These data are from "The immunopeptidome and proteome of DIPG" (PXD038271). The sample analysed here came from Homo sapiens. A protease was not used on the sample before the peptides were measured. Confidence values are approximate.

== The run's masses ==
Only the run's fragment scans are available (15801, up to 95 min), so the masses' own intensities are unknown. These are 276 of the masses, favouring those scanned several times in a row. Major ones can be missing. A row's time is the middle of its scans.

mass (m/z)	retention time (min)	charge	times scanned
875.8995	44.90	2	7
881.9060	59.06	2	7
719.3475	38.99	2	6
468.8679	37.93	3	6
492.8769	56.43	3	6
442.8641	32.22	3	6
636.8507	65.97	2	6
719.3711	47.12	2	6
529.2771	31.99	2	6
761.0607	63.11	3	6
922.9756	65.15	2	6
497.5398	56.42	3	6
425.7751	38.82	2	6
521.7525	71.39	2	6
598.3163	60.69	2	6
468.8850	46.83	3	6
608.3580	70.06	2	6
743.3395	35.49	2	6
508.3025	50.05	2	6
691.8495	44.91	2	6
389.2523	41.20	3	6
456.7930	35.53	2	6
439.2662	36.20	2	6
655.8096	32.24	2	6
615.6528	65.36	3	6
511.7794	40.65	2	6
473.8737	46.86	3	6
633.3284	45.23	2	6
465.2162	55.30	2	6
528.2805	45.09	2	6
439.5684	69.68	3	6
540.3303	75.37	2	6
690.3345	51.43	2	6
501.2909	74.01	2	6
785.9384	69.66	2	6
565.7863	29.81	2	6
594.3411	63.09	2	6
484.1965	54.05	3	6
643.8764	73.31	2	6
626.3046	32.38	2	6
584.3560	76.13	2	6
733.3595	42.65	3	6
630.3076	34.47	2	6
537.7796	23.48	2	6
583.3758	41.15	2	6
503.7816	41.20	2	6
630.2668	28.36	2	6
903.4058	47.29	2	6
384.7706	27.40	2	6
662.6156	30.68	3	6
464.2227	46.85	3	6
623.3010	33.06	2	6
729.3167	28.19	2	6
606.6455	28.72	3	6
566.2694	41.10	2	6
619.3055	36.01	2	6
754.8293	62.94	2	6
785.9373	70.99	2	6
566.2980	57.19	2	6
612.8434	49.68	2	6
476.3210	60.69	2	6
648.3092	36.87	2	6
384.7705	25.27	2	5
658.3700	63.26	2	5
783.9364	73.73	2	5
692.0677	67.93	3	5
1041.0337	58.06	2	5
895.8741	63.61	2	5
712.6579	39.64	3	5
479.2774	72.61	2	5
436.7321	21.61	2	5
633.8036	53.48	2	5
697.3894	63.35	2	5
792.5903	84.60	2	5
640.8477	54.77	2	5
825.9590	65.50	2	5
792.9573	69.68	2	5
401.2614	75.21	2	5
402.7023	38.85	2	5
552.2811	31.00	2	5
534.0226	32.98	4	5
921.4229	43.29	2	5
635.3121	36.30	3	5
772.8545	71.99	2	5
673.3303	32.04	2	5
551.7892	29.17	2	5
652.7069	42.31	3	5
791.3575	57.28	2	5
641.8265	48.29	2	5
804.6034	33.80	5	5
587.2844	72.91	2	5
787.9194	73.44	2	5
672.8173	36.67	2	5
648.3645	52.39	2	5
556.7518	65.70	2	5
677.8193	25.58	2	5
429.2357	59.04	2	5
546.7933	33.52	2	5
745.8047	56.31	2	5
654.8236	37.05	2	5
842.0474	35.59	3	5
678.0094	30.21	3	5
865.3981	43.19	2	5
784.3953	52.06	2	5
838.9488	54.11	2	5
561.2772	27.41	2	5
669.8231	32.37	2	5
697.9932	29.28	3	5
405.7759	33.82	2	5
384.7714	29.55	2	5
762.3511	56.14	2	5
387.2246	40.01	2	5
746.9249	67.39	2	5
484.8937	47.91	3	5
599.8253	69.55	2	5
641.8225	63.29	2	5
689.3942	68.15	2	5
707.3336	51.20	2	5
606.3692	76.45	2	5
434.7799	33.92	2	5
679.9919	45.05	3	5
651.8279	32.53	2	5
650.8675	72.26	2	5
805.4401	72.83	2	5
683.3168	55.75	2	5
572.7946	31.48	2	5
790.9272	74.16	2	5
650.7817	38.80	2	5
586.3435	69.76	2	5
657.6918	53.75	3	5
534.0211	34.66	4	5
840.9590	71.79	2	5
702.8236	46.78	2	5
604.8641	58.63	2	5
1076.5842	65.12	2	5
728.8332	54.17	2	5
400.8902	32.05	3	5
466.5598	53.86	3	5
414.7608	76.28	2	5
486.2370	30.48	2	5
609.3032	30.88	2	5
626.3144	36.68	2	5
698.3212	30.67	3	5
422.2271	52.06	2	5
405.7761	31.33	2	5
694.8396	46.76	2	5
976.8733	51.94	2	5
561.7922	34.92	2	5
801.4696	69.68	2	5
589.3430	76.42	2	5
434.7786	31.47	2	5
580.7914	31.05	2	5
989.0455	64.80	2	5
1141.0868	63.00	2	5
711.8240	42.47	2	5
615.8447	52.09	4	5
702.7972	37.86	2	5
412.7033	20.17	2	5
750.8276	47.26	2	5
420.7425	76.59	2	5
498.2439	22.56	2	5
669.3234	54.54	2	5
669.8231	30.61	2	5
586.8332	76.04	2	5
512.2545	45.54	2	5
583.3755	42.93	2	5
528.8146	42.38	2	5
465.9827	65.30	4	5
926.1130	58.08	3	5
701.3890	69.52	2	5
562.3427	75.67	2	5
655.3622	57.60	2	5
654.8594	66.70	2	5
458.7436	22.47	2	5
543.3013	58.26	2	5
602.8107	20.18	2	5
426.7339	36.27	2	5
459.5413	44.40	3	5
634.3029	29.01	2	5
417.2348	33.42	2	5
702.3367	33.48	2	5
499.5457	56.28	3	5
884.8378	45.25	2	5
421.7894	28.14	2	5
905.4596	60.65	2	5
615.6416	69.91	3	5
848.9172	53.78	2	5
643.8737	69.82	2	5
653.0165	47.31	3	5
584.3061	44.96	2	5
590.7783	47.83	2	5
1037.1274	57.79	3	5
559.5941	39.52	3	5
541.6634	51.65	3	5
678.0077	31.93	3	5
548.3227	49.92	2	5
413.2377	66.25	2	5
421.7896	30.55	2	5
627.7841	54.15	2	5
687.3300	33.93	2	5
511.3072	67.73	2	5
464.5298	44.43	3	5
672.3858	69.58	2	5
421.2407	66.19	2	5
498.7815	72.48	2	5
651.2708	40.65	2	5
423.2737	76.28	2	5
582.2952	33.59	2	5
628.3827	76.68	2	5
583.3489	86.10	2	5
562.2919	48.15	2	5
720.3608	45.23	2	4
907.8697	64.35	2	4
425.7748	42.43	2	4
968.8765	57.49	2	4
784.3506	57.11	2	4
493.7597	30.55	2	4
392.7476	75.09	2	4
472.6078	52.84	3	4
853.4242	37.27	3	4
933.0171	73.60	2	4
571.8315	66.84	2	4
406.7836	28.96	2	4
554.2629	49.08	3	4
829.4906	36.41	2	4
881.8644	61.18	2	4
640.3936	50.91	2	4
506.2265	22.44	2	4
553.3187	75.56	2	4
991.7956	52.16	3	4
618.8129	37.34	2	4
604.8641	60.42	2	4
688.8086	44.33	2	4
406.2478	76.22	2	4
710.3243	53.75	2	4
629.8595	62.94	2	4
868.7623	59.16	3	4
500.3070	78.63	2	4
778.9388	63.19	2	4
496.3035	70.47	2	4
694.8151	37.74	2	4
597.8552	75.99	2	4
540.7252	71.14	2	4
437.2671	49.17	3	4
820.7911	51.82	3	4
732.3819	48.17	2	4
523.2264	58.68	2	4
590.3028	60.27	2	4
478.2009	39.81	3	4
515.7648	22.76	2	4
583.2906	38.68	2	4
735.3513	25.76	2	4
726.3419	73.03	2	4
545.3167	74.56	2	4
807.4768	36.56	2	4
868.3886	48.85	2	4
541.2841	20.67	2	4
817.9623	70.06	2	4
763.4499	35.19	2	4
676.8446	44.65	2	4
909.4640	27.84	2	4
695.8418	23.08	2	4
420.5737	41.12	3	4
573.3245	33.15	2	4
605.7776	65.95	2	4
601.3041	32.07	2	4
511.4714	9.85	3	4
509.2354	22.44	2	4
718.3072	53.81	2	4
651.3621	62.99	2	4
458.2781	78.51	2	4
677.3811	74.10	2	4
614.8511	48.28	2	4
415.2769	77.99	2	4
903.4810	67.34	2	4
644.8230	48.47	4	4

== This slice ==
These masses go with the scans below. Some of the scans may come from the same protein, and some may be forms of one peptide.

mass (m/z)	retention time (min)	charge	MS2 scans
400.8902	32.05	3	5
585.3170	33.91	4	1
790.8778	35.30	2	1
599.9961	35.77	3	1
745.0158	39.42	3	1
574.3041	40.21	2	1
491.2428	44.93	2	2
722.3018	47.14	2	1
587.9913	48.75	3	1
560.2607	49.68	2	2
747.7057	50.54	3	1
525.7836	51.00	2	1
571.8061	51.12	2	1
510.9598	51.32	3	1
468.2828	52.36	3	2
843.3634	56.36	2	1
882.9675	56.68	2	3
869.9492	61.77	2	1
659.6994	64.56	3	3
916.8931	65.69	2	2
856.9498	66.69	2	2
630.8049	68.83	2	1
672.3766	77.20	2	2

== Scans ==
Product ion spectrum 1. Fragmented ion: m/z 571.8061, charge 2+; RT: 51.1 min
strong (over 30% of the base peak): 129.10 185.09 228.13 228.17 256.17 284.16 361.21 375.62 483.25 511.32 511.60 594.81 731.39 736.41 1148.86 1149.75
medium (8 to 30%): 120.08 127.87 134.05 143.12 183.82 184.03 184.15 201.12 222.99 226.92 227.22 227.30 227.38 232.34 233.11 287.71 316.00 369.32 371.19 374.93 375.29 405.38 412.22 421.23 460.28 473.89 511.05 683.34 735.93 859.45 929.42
Identified fragments: 134.05 y1 +D, 233.11 y2 +V, 361.21 y3 +K, 460.28 y4 +V, 731.39 y7 +AAE, 859.45 y8 +Q, 185.09 b2 +(+42.01)-AA, 284.16 b3 +V, 412.22 b4 +Q, 483.25 b5 +A, 683.34 b7 +AE, 421.23 y8-18(2+), 256.17 a3, 371.19 internal-AAEV
Proposed peptide: (+42.01)-AAVQAAEVKVD (0.99)
From: Lysine--tRNA ligase (KARS1, Q15046)

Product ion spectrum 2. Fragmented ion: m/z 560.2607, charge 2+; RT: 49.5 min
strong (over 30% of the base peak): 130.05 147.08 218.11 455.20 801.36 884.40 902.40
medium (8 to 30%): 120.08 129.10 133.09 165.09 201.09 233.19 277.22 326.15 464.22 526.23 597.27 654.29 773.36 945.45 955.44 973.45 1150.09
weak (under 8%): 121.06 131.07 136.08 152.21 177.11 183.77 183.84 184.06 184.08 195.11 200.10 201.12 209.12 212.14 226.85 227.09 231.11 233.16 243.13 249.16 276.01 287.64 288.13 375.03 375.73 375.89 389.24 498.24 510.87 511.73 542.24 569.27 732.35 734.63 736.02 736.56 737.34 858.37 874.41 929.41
Identified fragments: 147.08 y1 +Q, 218.11 y2 +A, 195.11 b2 +PP, 326.15 b3 +M, 455.20 b4 +E, 526.23 b5 +A, 597.27 b6 +A, 654.29 b7 +G, 801.36 b8 +F, 902.40 b9 +T, 973.45 b10 +A, 130.05 y1-17, 200.10 y2-18, 201.09 y2-17, 884.40 b9-18, 955.44 b10-18, 569.27 a6, 773.36 a8, 874.41 a9, 945.45 a10
Proposed peptide: PPMEAAGFTAQ (0.99)
From: Elongation factor 1-alpha 1 (EEF1A1, P68104) (or a close relative)

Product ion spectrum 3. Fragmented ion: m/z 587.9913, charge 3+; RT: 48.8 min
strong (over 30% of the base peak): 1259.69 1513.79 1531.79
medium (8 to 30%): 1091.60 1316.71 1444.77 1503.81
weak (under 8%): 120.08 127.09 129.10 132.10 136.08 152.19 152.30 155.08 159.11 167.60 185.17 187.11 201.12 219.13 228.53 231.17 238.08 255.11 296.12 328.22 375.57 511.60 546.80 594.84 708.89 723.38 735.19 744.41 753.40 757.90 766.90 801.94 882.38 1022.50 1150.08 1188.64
Identified fragments: 132.10 y1 +L, 231.17 y2 +V, 1091.60 b9, 1188.64 b10 +P, 594.84 b10(2+), 1259.69 b11 +A, 1316.71 b12 +G, 1444.77 b13 +Q, 1531.79 b14 +S, 1513.79 b14-18, 757.90 b14-17(2+), 1503.81 a14, 159.11 internal-SV-28, 187.11 internal-SV, 136.08 Y immonium
Proposed peptide: SRSRNITYLPAGQSVL (0.90)
From: Prohibitin 1 (PHB1, P35232)

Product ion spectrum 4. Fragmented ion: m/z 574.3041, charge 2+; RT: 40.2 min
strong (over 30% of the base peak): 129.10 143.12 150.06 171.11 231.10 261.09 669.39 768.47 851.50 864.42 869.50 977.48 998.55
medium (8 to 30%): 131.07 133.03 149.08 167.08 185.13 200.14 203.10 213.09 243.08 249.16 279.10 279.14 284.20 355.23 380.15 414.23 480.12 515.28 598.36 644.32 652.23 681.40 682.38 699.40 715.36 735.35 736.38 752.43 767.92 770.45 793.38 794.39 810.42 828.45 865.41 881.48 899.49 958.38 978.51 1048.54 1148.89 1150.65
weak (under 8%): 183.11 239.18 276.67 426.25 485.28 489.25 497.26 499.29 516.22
Identified fragments: 150.06 y1 +M, 279.10 y2 +E, 380.15 y3 +T, 793.38 y7, 864.42 y8 +A, 489.25 y9(2+) +L, 1048.54 y10 +A, 171.11 b2 +VA, 284.20 b3 +L, 355.23 b4 +A, 669.39 b7 +KGE, 768.47 b8 +V, 869.50 b9 +T, 998.55 b10 +E, 261.09 y2-18, 851.50 b9-18, 426.25 b9-18(2+), 143.12 a2, 185.13 internal-AL, 200.14 internal-AK, 203.10 internal-TE-28, 213.09 internal-TE-18, 231.10 internal-TE, 414.23 internal-KGEV
Proposed peptide: VALAKGEVTEM (0.99)
From: Signal peptide peptidase (HM13, Q8TCT9)

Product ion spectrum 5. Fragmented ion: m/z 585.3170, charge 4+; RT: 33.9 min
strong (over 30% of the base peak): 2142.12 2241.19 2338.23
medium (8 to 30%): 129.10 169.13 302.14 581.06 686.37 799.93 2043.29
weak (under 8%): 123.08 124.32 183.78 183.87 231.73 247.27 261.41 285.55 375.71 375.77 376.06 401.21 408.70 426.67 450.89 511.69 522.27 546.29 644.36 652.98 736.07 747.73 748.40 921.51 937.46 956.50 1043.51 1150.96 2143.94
Identified fragments: 302.14 y3 +PDA, 401.21 y8(2+), 522.27 y10(2+) +LE, 686.37 y13(2+) +SLK, 2142.12 y19, 2241.19 y20 +V, 747.73 y20(3+), 644.36 b5, 169.13 a2, 581.06 precursor-17(4+), 2338.23 precursor
Proposed peptide: PVYRQPPESLKLEAGDKKPDA (0.90)
From: NADH dehydrogenase [ubiquinone] iron-sulfur protein 3, mitochondrial (NDUFS3, O75489)

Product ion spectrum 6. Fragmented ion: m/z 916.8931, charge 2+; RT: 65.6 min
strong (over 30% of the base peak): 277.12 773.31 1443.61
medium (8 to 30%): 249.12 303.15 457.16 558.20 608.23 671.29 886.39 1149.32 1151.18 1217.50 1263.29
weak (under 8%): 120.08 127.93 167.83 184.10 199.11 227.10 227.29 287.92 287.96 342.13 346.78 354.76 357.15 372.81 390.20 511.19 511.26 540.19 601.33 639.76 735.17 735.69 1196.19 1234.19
Identified fragments: 303.15 y2 +HF, 773.31 y6, 886.39 y7 +I, 1217.50 y10 +DDT, 1443.61 y12 +PE, 277.12 b2 +FE, 390.20 b3 +L, 249.12 a2, 199.11 internal-PE-28, 227.10 internal-PE, 342.13 internal-PED, 457.16 internal-PEDD, 558.20 internal-PEDDT, 608.23 internal-PDEEH, 671.29 internal-PEDDTI, 120.08 F immonium
Proposed peptide: FELPEDDTIPDEEHF (0.90)
From: Exportin-2 (CSE1L, P55060)

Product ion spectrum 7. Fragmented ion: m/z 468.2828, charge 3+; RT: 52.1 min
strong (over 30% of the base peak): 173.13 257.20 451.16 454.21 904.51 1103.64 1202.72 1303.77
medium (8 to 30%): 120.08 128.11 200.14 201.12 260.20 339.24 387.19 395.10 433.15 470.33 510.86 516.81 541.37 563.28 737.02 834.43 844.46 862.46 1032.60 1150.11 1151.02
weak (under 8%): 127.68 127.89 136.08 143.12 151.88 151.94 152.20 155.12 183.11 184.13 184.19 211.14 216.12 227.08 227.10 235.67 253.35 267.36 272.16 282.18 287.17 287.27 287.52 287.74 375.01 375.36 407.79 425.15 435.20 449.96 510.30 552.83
Identified fragments: 260.20 y2 +KL, 470.33 y4 +PI, 235.67 y4(2+), 541.37 y5 +A, 904.51 y8 +SFE, 1032.60 y9 +K, 516.81 y9(2+), 1103.64 y10 +A, 1202.72 y11 +V, 1303.77 y12 +T, 201.12 b2 +VT, 862.46 b8, 183.11 b2-18, 282.18 b3-18, 844.46 b8-18, 173.13 a2, 200.14 internal-AK, 211.14 internal-PI, 272.16 internal-TVA, 287.17 internal-AKS, 339.24 internal-PIK, 120.08 F immonium
Proposed peptide: VTVAKSFEAPIKL (0.99)
From: Signal peptide peptidase (HM13, Q8TCT9)

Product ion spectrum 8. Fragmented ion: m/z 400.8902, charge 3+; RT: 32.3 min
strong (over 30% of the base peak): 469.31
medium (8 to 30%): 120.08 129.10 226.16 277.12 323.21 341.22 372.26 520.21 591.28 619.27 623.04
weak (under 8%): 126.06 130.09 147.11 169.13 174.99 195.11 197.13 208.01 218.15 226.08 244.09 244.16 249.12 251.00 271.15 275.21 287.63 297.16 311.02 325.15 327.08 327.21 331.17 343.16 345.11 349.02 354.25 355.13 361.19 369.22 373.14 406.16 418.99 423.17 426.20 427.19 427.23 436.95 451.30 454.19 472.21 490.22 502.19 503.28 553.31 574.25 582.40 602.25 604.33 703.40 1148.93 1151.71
Identified fragments: 147.11 y1 +K, 275.21 y2 +K, 372.26 y3 +P, 469.31 y4 +P, 582.40 y5 +L, 277.12 b2 +FE, 406.16 b3 +E, 520.21 b4 +N, 619.27 b5 +V, 129.10 y1-18, 130.09 y1-17, 354.25 y3-18, 451.30 y4-18, 502.19 b4-18, 602.25 b5-17, 249.12 a2, 591.28 a5, 195.11 internal-PP, 226.08 internal-EN-18, 226.16 internal-PK, 244.09 internal-EN, 323.21 internal-PPK, 325.15 internal-ENV-18, 343.16 internal-ENV, 355.13 internal-EEN-18, 373.14 internal-EEN, 472.21 internal-EENV
Proposed peptide: FEENVLPPKK (0.99)
From: Golgi-associated plant pathogenesis-related protein 1 (GLIPR2, Q9H4G4)

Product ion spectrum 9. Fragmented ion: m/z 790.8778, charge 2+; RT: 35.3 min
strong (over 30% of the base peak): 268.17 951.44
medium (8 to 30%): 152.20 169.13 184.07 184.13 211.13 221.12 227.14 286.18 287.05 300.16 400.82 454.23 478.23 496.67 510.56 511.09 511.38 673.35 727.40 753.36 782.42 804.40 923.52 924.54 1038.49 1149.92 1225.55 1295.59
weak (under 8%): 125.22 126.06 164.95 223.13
Identified fragments: 478.23 y4, 753.36 y7 +STS, 951.44 y9 +PT, 1038.49 y10 +S, 1295.59 y13 +ADA, 286.18 b3 +ATI, 268.17 b3-18, 454.23 b5-18, 300.16 internal-IAD
Proposed peptide: ATIADASPTSTSKAME (0.90)
From: SS18-like protein 2 (SS18L2, Q9UHA2)

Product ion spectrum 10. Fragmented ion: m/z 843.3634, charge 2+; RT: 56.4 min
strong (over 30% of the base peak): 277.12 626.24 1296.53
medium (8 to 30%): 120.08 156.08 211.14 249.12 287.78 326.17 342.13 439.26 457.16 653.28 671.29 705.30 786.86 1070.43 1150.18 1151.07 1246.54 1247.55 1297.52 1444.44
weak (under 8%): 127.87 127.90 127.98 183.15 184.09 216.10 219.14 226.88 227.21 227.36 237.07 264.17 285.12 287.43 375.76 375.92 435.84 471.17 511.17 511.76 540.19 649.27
Against scan 6, this peptide measures about 147.06 Da lighter. Shared peaks include scan 6's b2. Shifted by that mass: that scan's y6 to 626.24 (y5 here), y10 to 1070.43 (y9 here), y12 to 1296.53 (y11 here).
Identified fragments: 156.08 y1 +H, 285.12 y2 +E, 626.24 y5 +PDE, 1070.43 y9, 1296.53 y11 +PE, 705.30 y12(2+) +L, 277.12 b2 +FE, 511.17 y4-18, 249.12 a2, 183.15 internal-LP-28, 211.14 internal-LP, 326.17 internal-IPD, 342.13 internal-PED, 457.16 internal-PEDD, 471.17 internal-PDEE, 671.29 internal-PEDDTI, 120.08 F immonium
Proposed peptide: FELPEDDTIPDEEH (0.90)
From: Exportin-2 (CSE1L, P55060)

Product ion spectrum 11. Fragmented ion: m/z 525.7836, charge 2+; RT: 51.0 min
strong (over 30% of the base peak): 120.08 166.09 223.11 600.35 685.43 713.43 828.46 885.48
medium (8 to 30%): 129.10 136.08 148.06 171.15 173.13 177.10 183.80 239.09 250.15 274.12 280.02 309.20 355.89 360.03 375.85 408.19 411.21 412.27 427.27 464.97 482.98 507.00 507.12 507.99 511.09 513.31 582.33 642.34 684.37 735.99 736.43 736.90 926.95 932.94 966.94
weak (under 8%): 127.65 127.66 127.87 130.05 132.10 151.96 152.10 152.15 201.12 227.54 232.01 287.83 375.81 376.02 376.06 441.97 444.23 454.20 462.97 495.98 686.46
Identified fragments: 166.09 y1 +F, 223.11 y2 +G, 412.27 b4, 600.35 b6 +TS, 713.43 b7 +L, 828.46 b8 +D, 885.48 b9 +G, 582.33 b6-18, 685.43 a7, 173.13 internal-SL-28, 201.12 internal-SL, 120.08 F immonium
Proposed peptide: ARIATSLDGF (0.99)
From: Perilipin-3 (PLIN3, O60664)

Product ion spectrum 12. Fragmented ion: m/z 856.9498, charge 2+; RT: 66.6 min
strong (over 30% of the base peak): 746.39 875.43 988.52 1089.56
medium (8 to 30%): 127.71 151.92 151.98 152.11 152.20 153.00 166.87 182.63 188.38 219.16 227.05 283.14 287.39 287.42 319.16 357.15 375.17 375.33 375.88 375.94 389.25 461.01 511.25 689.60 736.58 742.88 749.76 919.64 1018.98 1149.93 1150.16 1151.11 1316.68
Identified fragments: 389.25 y3 +IRT, 746.39 y6 +PME, 875.43 y7 +E, 988.52 y8 +L, 1089.56 y9 +T, 1316.68 y11 +NI, 742.88 y13(2+) +PA, 511.25 b5, 283.14 internal-PAN
Proposed peptide: LDPANITLEPMEIRT (0.99)
From: Lysosomal alpha-mannosidase (MAN2B1, O00754)

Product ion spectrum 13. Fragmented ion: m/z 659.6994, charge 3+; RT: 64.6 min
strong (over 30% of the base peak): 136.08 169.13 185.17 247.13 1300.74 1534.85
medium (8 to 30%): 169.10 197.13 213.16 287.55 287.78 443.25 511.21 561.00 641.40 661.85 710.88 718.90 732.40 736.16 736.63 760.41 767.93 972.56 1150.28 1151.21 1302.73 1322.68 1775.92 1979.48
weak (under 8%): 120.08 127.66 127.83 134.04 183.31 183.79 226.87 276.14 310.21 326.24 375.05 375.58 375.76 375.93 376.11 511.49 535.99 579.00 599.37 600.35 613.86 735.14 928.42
Identified fragments: 134.04 y1 +D, 247.13 y2 +L, 443.25 y4 +PV, 213.16 b2 +VI, 326.24 b3 +I, 972.56 b9, 1300.74 b13, 732.40 b14(2+) +Y, 1534.85 b15 +A, 767.93 b15(2+), 185.17 a2, 169.10 internal-AP, 169.13 internal-PV-28, 197.13 internal-PV, 310.21 internal-PVL, 136.08 Y immonium
Proposed peptide: VIILNHPGQISAGYAPVLD (0.90)
From: Elongation factor 1-alpha 1 (EEF1A1, P68104) (or a close relative)

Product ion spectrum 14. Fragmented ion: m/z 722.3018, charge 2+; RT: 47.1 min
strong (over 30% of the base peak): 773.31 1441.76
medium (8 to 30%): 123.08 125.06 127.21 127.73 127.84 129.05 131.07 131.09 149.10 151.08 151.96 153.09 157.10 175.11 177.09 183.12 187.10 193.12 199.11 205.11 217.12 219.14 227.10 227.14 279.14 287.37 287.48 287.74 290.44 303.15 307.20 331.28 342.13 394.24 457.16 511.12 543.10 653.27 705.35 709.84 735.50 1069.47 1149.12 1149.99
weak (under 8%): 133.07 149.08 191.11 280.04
Identified fragments: 303.15 y2 +HF, 773.31 y6, 227.10 b2 +PE, 342.13 b3 +D, 457.16 b4 +D, 199.11 a2
Proposed peptide: PEDDTIPDEEHF (0.90)
From: Exportin-2 (CSE1L, P55060)

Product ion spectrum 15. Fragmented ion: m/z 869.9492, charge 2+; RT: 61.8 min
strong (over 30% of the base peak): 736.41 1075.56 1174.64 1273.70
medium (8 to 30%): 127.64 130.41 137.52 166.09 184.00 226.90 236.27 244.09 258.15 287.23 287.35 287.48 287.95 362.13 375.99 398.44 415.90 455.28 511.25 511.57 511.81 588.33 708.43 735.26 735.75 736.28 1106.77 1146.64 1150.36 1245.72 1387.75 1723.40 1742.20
Identified fragments: 166.09 y1 +F, 736.41 b6, 1075.56 b10, 1174.64 b11 +V, 1273.70 b12 +V, 1387.75 b13 +N, 1146.64 a11, 244.09 internal-NE
Proposed peptide: VVARYFPAGNVVNEGF (0.90)
From: Golgi-associated plant pathogenesis-related protein 1 (GLIPR2, Q9H4G4)

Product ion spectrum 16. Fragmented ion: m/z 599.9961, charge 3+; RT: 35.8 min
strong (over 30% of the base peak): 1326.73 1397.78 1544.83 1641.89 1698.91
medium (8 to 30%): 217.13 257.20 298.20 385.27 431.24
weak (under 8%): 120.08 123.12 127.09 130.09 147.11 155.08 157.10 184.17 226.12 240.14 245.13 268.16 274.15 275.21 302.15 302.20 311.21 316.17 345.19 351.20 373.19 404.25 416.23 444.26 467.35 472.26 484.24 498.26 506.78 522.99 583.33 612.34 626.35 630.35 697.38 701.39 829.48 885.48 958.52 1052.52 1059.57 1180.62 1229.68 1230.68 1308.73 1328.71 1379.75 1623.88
Identified fragments: 147.11 y1 +K, 275.21 y2 +K, 404.25 y3 +E, 630.35 y5 +PE, 701.39 y6 +A, 351.20 y6(2+), 829.48 y7 +K, 958.52 y8 +E, 1059.57 y9 +T, 1229.68 y11 +GI, 1326.73 y12 +P, 1397.78 y13 +A, 1544.83 y14 +F, 1641.89 y15 +P, 1698.91 y16 +G, 157.10 b2 +VG, 472.26 b5 +PFA, 130.09 y1-17, 257.20 y2-18, 612.34 y5-18, 1308.73 y12-18, 1379.75 y13-18, 1623.88 y15-18, 444.26 a5, 127.09 internal-GP-28, 155.08 internal-GP, 217.13 internal-PF-28, 226.12 internal-APG, 245.13 internal-PF, 268.16 internal-PGI, 302.15 internal-GPF, 316.17 internal-PFA, 373.19 internal-GPFA, 484.24 internal-PEEK, 583.33 internal-PFAPGI, 626.35 internal-PGITEK, 120.08 F immonium, 1230.68 y11+i
Proposed peptide: VGPFAPGITEKAPEEKK (0.99)
From: Perilipin-3 (PLIN3, O60664)

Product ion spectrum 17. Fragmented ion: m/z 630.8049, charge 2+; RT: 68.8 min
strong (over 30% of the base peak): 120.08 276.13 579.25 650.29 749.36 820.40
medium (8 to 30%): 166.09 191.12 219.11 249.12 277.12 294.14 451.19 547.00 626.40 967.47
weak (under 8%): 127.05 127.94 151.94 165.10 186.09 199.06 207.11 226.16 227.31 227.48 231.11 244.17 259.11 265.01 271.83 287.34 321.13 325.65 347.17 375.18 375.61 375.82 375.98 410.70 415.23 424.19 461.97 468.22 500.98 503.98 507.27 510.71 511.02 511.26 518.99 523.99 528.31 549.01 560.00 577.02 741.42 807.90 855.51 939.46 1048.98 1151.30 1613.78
Identified fragments: 166.09 y1 +F, 294.14 y2 +Q, 451.19 b4, 579.25 b5 +Q, 650.29 b6 +A, 325.65 b6(2+), 749.36 b7 +V, 375.18 b7(2+), 820.40 b8 +A, 410.70 b8(2+), 967.47 b9 +F, 276.13 y2-18, 277.12 y2-17, 424.19 y3-17, 939.46 a9, 191.12 internal-AF-28, 219.11 internal-AF, 347.17 internal-AFQ, 120.08 F immonium
Proposed peptide: (+42.01)-AEAHQAVAFQF (0.99)
From: Carnitine O-palmitoyltransferase 1, liver isoform (CPT1A, P50416) (or a close relative)

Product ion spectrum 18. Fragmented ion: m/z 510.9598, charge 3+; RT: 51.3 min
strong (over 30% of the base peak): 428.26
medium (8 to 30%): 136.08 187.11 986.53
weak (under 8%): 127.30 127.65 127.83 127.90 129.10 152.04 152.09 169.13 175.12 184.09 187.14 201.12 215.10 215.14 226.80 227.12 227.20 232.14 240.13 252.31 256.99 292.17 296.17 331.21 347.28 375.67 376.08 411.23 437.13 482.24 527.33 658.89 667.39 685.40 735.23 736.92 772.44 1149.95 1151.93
Identified fragments: 175.12 y1 +R, 232.14 y2 +G, 331.21 y3 +V, 428.26 y4 +P, 527.33 y5 +V, 685.40 y7 +GT, 658.89 y13(2+), 215.10 b2 +DV, 411.23 y4-17, 667.39 y7-18, 986.53 b10-18, 187.11 a2, 201.12 internal-TV, 292.17 internal-YK, 136.08 Y immonium
Proposed peptide: DVYKIGGIGTVPVGR (0.99)
From: Elongation factor 1-alpha 1 (EEF1A1, P68104) (or a close relative)

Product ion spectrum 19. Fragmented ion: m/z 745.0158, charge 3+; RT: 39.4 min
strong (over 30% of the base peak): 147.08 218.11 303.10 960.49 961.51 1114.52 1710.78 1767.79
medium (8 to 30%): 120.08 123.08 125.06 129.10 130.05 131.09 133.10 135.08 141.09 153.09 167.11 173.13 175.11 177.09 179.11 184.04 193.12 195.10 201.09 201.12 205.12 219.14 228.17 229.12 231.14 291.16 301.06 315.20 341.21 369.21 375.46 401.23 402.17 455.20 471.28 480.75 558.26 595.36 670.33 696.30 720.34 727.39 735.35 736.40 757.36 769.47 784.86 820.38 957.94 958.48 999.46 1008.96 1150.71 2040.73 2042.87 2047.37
Against scan 2, the neutral mass is about 1113.52 Da heavier. Shared peaks include scan 2's y1 and y2. Shifted by that mass: that scan's b6 to 1710.78 (b17 here), b7 to 1767.79 (b18 here).
Identified fragments: 147.08 y1 +Q, 218.11 y2 +A, 670.33 b7, 757.36 b8 +S, 1114.52 b11 +KND, 720.34 b14(2+) +PPM, 784.86 b15(2+) +E, 820.38 b16(2+) +A, 1710.78 b17 +A, 1767.79 b18 +G, 957.94 b19(2+) +F, 130.05 y1-17, 201.09 y2-17, 205.12 b4-18(2+), 999.46 b20-18(2+), 455.20 internal-PPME, 120.08 F immonium
Proposed peptide: RGNVAGDSKNDPPMEAAGFTAQ (0.99)
From: Elongation factor 1-alpha 1 (EEF1A1, P68104) (or a close relative)

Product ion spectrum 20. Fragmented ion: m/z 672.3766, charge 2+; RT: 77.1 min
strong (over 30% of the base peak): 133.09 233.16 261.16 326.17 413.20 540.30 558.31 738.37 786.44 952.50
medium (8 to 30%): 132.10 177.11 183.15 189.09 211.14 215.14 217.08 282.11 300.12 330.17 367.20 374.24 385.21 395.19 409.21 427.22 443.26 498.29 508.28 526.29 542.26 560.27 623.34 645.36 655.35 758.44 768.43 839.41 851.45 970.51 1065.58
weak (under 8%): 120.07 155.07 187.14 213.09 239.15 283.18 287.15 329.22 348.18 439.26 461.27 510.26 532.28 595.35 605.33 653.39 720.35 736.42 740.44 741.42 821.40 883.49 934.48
Identified fragments: 132.10 y1 +L, 348.18 y3 +DT, 558.31 y5 +PL, 970.51 y9, 261.16 b2 +FI, 374.24 b3 +L, 786.44 b7, 883.49 b8 +P, 215.14 y2-18, 330.17 y3-18, 540.30 y5-18, 653.39 y6-18, 952.50 y9-18, 1065.58 y10-18, 655.35 b6-18, 768.43 b7-18, 233.16 a2, 758.44 a7, 183.15 internal-LP-28, 189.09 internal-DT-28, 211.14 internal-LP, 213.09 internal-PD, 217.08 internal-DT, 282.11 internal-PDS-18, 300.12 internal-PDS, 326.17 internal-LPD, 413.20 internal-LPDS, 427.22 internal-PLDT, 439.26 internal-ILPD, 510.26 internal-PDSLP, 623.34 internal-PDSLPL
Proposed peptide: FILPDSLPLDTL (0.99)
From: Small nuclear ribonucleoprotein Sm D1 (SNRPD1, P62314)

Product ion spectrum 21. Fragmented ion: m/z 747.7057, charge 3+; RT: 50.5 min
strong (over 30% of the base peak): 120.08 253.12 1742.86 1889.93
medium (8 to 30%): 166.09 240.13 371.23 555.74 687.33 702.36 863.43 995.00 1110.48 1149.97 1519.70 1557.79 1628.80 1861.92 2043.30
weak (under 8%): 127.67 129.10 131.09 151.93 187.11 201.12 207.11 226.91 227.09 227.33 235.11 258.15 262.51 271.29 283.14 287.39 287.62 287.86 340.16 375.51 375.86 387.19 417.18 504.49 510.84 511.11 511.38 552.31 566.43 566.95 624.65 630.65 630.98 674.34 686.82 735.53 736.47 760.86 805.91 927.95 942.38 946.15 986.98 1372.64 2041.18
Identified fragments: 166.09 y1 +F, 253.12 y2 +S, 258.15 b2 +EK, 371.23 b3 +L, 702.36 b14(2+), 1557.79 b16 +PG, 1628.80 b17 +A, 1742.86 b18 +N, 1889.93 b19 +F, 995.00 b20(2+) +V, 235.11 y2-18, 240.13 b2-18, 805.91 b17-18(2+), 863.43 b18-17(2+), 1861.92 a19, 187.11 internal-VS, 283.14 internal-PGQ, 340.16 internal-PGQG
Proposed peptide: EKLPGQGVHSQGQGPGANFVSF (0.90)
From: Golgi apparatus protein 1 (GLG1, Q92896)

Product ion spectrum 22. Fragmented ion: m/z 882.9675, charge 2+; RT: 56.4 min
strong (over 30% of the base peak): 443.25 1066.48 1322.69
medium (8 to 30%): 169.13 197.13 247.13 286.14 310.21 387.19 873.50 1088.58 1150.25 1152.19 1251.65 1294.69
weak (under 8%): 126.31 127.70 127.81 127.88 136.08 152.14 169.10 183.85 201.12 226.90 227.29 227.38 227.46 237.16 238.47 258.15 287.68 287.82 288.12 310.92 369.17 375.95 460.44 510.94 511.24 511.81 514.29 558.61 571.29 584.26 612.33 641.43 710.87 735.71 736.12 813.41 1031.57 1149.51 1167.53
Relative to scan 13, this peptide measures about 212.16 Da lighter. Shared peaks include that scan's y2 and y4. Moved by the same mass: scan 13's b13 to 1088.58 (b11 here), b15 to 1322.69 (b13 here).
Identified fragments: 247.13 y2 +LD, 443.25 y4 +PV, 514.29 y5 +A, 873.50 b8, 1031.57 b10 +SA, 1088.58 b11 +G, 1251.65 b12 +Y, 1322.69 b13 +A, 1294.69 a13, 310.21 internal-PVL, 136.08 Y immonium
Proposed peptide: ILNHPGQISAGYAPVLD (0.90)
From: Elongation factor 1-alpha 1 (EEF1A1, P68104) (or a close relative)

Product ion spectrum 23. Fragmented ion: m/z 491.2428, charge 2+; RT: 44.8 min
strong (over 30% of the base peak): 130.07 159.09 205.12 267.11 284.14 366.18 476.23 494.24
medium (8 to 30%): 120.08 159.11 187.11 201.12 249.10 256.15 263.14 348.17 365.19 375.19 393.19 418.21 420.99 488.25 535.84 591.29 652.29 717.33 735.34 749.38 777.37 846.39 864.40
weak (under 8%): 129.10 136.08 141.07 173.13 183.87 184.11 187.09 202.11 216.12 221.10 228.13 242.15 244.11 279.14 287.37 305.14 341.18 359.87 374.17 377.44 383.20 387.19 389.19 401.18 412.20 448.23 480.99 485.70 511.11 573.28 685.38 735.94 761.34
Identified fragments: 205.12 y2 +SV, 488.25 y4 +PW, 267.11 b2 +EH, 366.18 b3 +V, 494.24 b4 +Q, 591.29 b5 +P, 777.37 b6 +W, 389.19 b6(2+), 864.40 b7 +S, 187.11 y2-18, 418.21 y7-17(2+), 249.10 b2-18, 348.17 b3-18, 476.23 b4-18, 573.28 b5-18, 846.39 b7-18, 749.38 a6, 228.13 internal-VQ, 256.15 internal-PW-28, 284.14 internal-PW, 365.19 internal-HVQ, 412.20 internal-QPW, 159.09 W immonium
Proposed peptide: EHVQPWSV (0.98)
From: ATP-dependent 6-phosphofructokinase, platelet type (PFKP, Q01813)

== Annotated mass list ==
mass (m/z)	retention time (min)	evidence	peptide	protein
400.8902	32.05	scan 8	FEENVLPPKK	GLIPR2
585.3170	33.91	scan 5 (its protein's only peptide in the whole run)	PVYRQPPESLKLEAGDKKPDA	NDUFS3 (rests on one peptide)
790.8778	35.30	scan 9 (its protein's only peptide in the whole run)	ATIADASPTSTSKAME	SS18L2 (rests on one peptide)
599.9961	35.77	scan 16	VGPFAPGITEKAPEEKK	PLIN3
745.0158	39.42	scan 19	RGNVAGDSKNDPPMEAAGFTAQ	EEF1A1 (or a close relative)
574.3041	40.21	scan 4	VALAKGEVTEM	HM13
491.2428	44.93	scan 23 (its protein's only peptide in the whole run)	EHVQPWSV	PFKP (rests on one peptide)
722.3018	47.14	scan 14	PEDDTIPDEEHF	CSE1L
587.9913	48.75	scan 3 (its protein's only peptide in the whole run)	SRSRNITYLPAGQSVL	PHB1 (rests on one peptide)
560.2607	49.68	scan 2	PPMEAAGFTAQ	EEF1A1 (or a close relative)
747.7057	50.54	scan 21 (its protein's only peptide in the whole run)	EKLPGQGVHSQGQGPGANFVSF	GLG1 (rests on one peptide)
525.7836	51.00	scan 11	ARIATSLDGF	PLIN3
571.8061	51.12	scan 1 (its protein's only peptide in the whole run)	(+42.01)-AAVQAAEVKVD	KARS1 (rests on one peptide)
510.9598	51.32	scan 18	DVYKIGGIGTVPVGR	EEF1A1 (or a close relative)
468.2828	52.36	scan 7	VTVAKSFEAPIKL	HM13
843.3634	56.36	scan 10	FELPEDDTIPDEEH	CSE1L
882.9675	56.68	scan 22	ILNHPGQISAGYAPVLD	EEF1A1 (or a close relative)
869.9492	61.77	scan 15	VVARYFPAGNVVNEGF	GLIPR2
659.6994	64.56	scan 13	VIILNHPGQISAGYAPVLD	EEF1A1 (or a close relative)
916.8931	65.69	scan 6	FELPEDDTIPDEEHF	CSE1L
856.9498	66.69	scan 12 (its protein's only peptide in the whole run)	LDPANITLEPMEIRT	MAN2B1 (rests on one peptide)
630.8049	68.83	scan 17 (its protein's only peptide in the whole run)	(+42.01)-AEAHQAVAFQF	CPT1A (or a close relative) (rests on one peptide)
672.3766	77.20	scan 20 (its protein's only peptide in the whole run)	FILPDSLPLDTL	SNRPD1 (rests on one peptide)

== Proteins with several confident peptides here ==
- Scans 2, 13, 18, 19 and 22: 5 peptides of Elongation factor 1-alpha 1 (EEF1A1, P68104). These scans cover residues 252-266 and 322-362 of its 462 residues. Each could also come from a close relative.
- Scans 4 and 7: 2 peptides of Signal peptide peptidase (HM13, Q8TCT9). These scans cover residues 230-242 and 333-343 of its 377 residues.
- Scans 6, 10 and 14: 3 peptides of Exportin-2 (CSE1L, P55060). These scans cover residues 876-890 of its 971 residues.
- Scans 8 and 15: 2 peptides of Golgi-associated plant pathogenesis-related protein 1 (GLIPR2, Q9H4G4). These scans cover residues 129-154 of its 154 residues.
- Scans 11 and 16: 2 peptides of Perilipin-3 (PLIN3, O60664). These scans cover residues 212-221 and 418-434 of its 434 residues.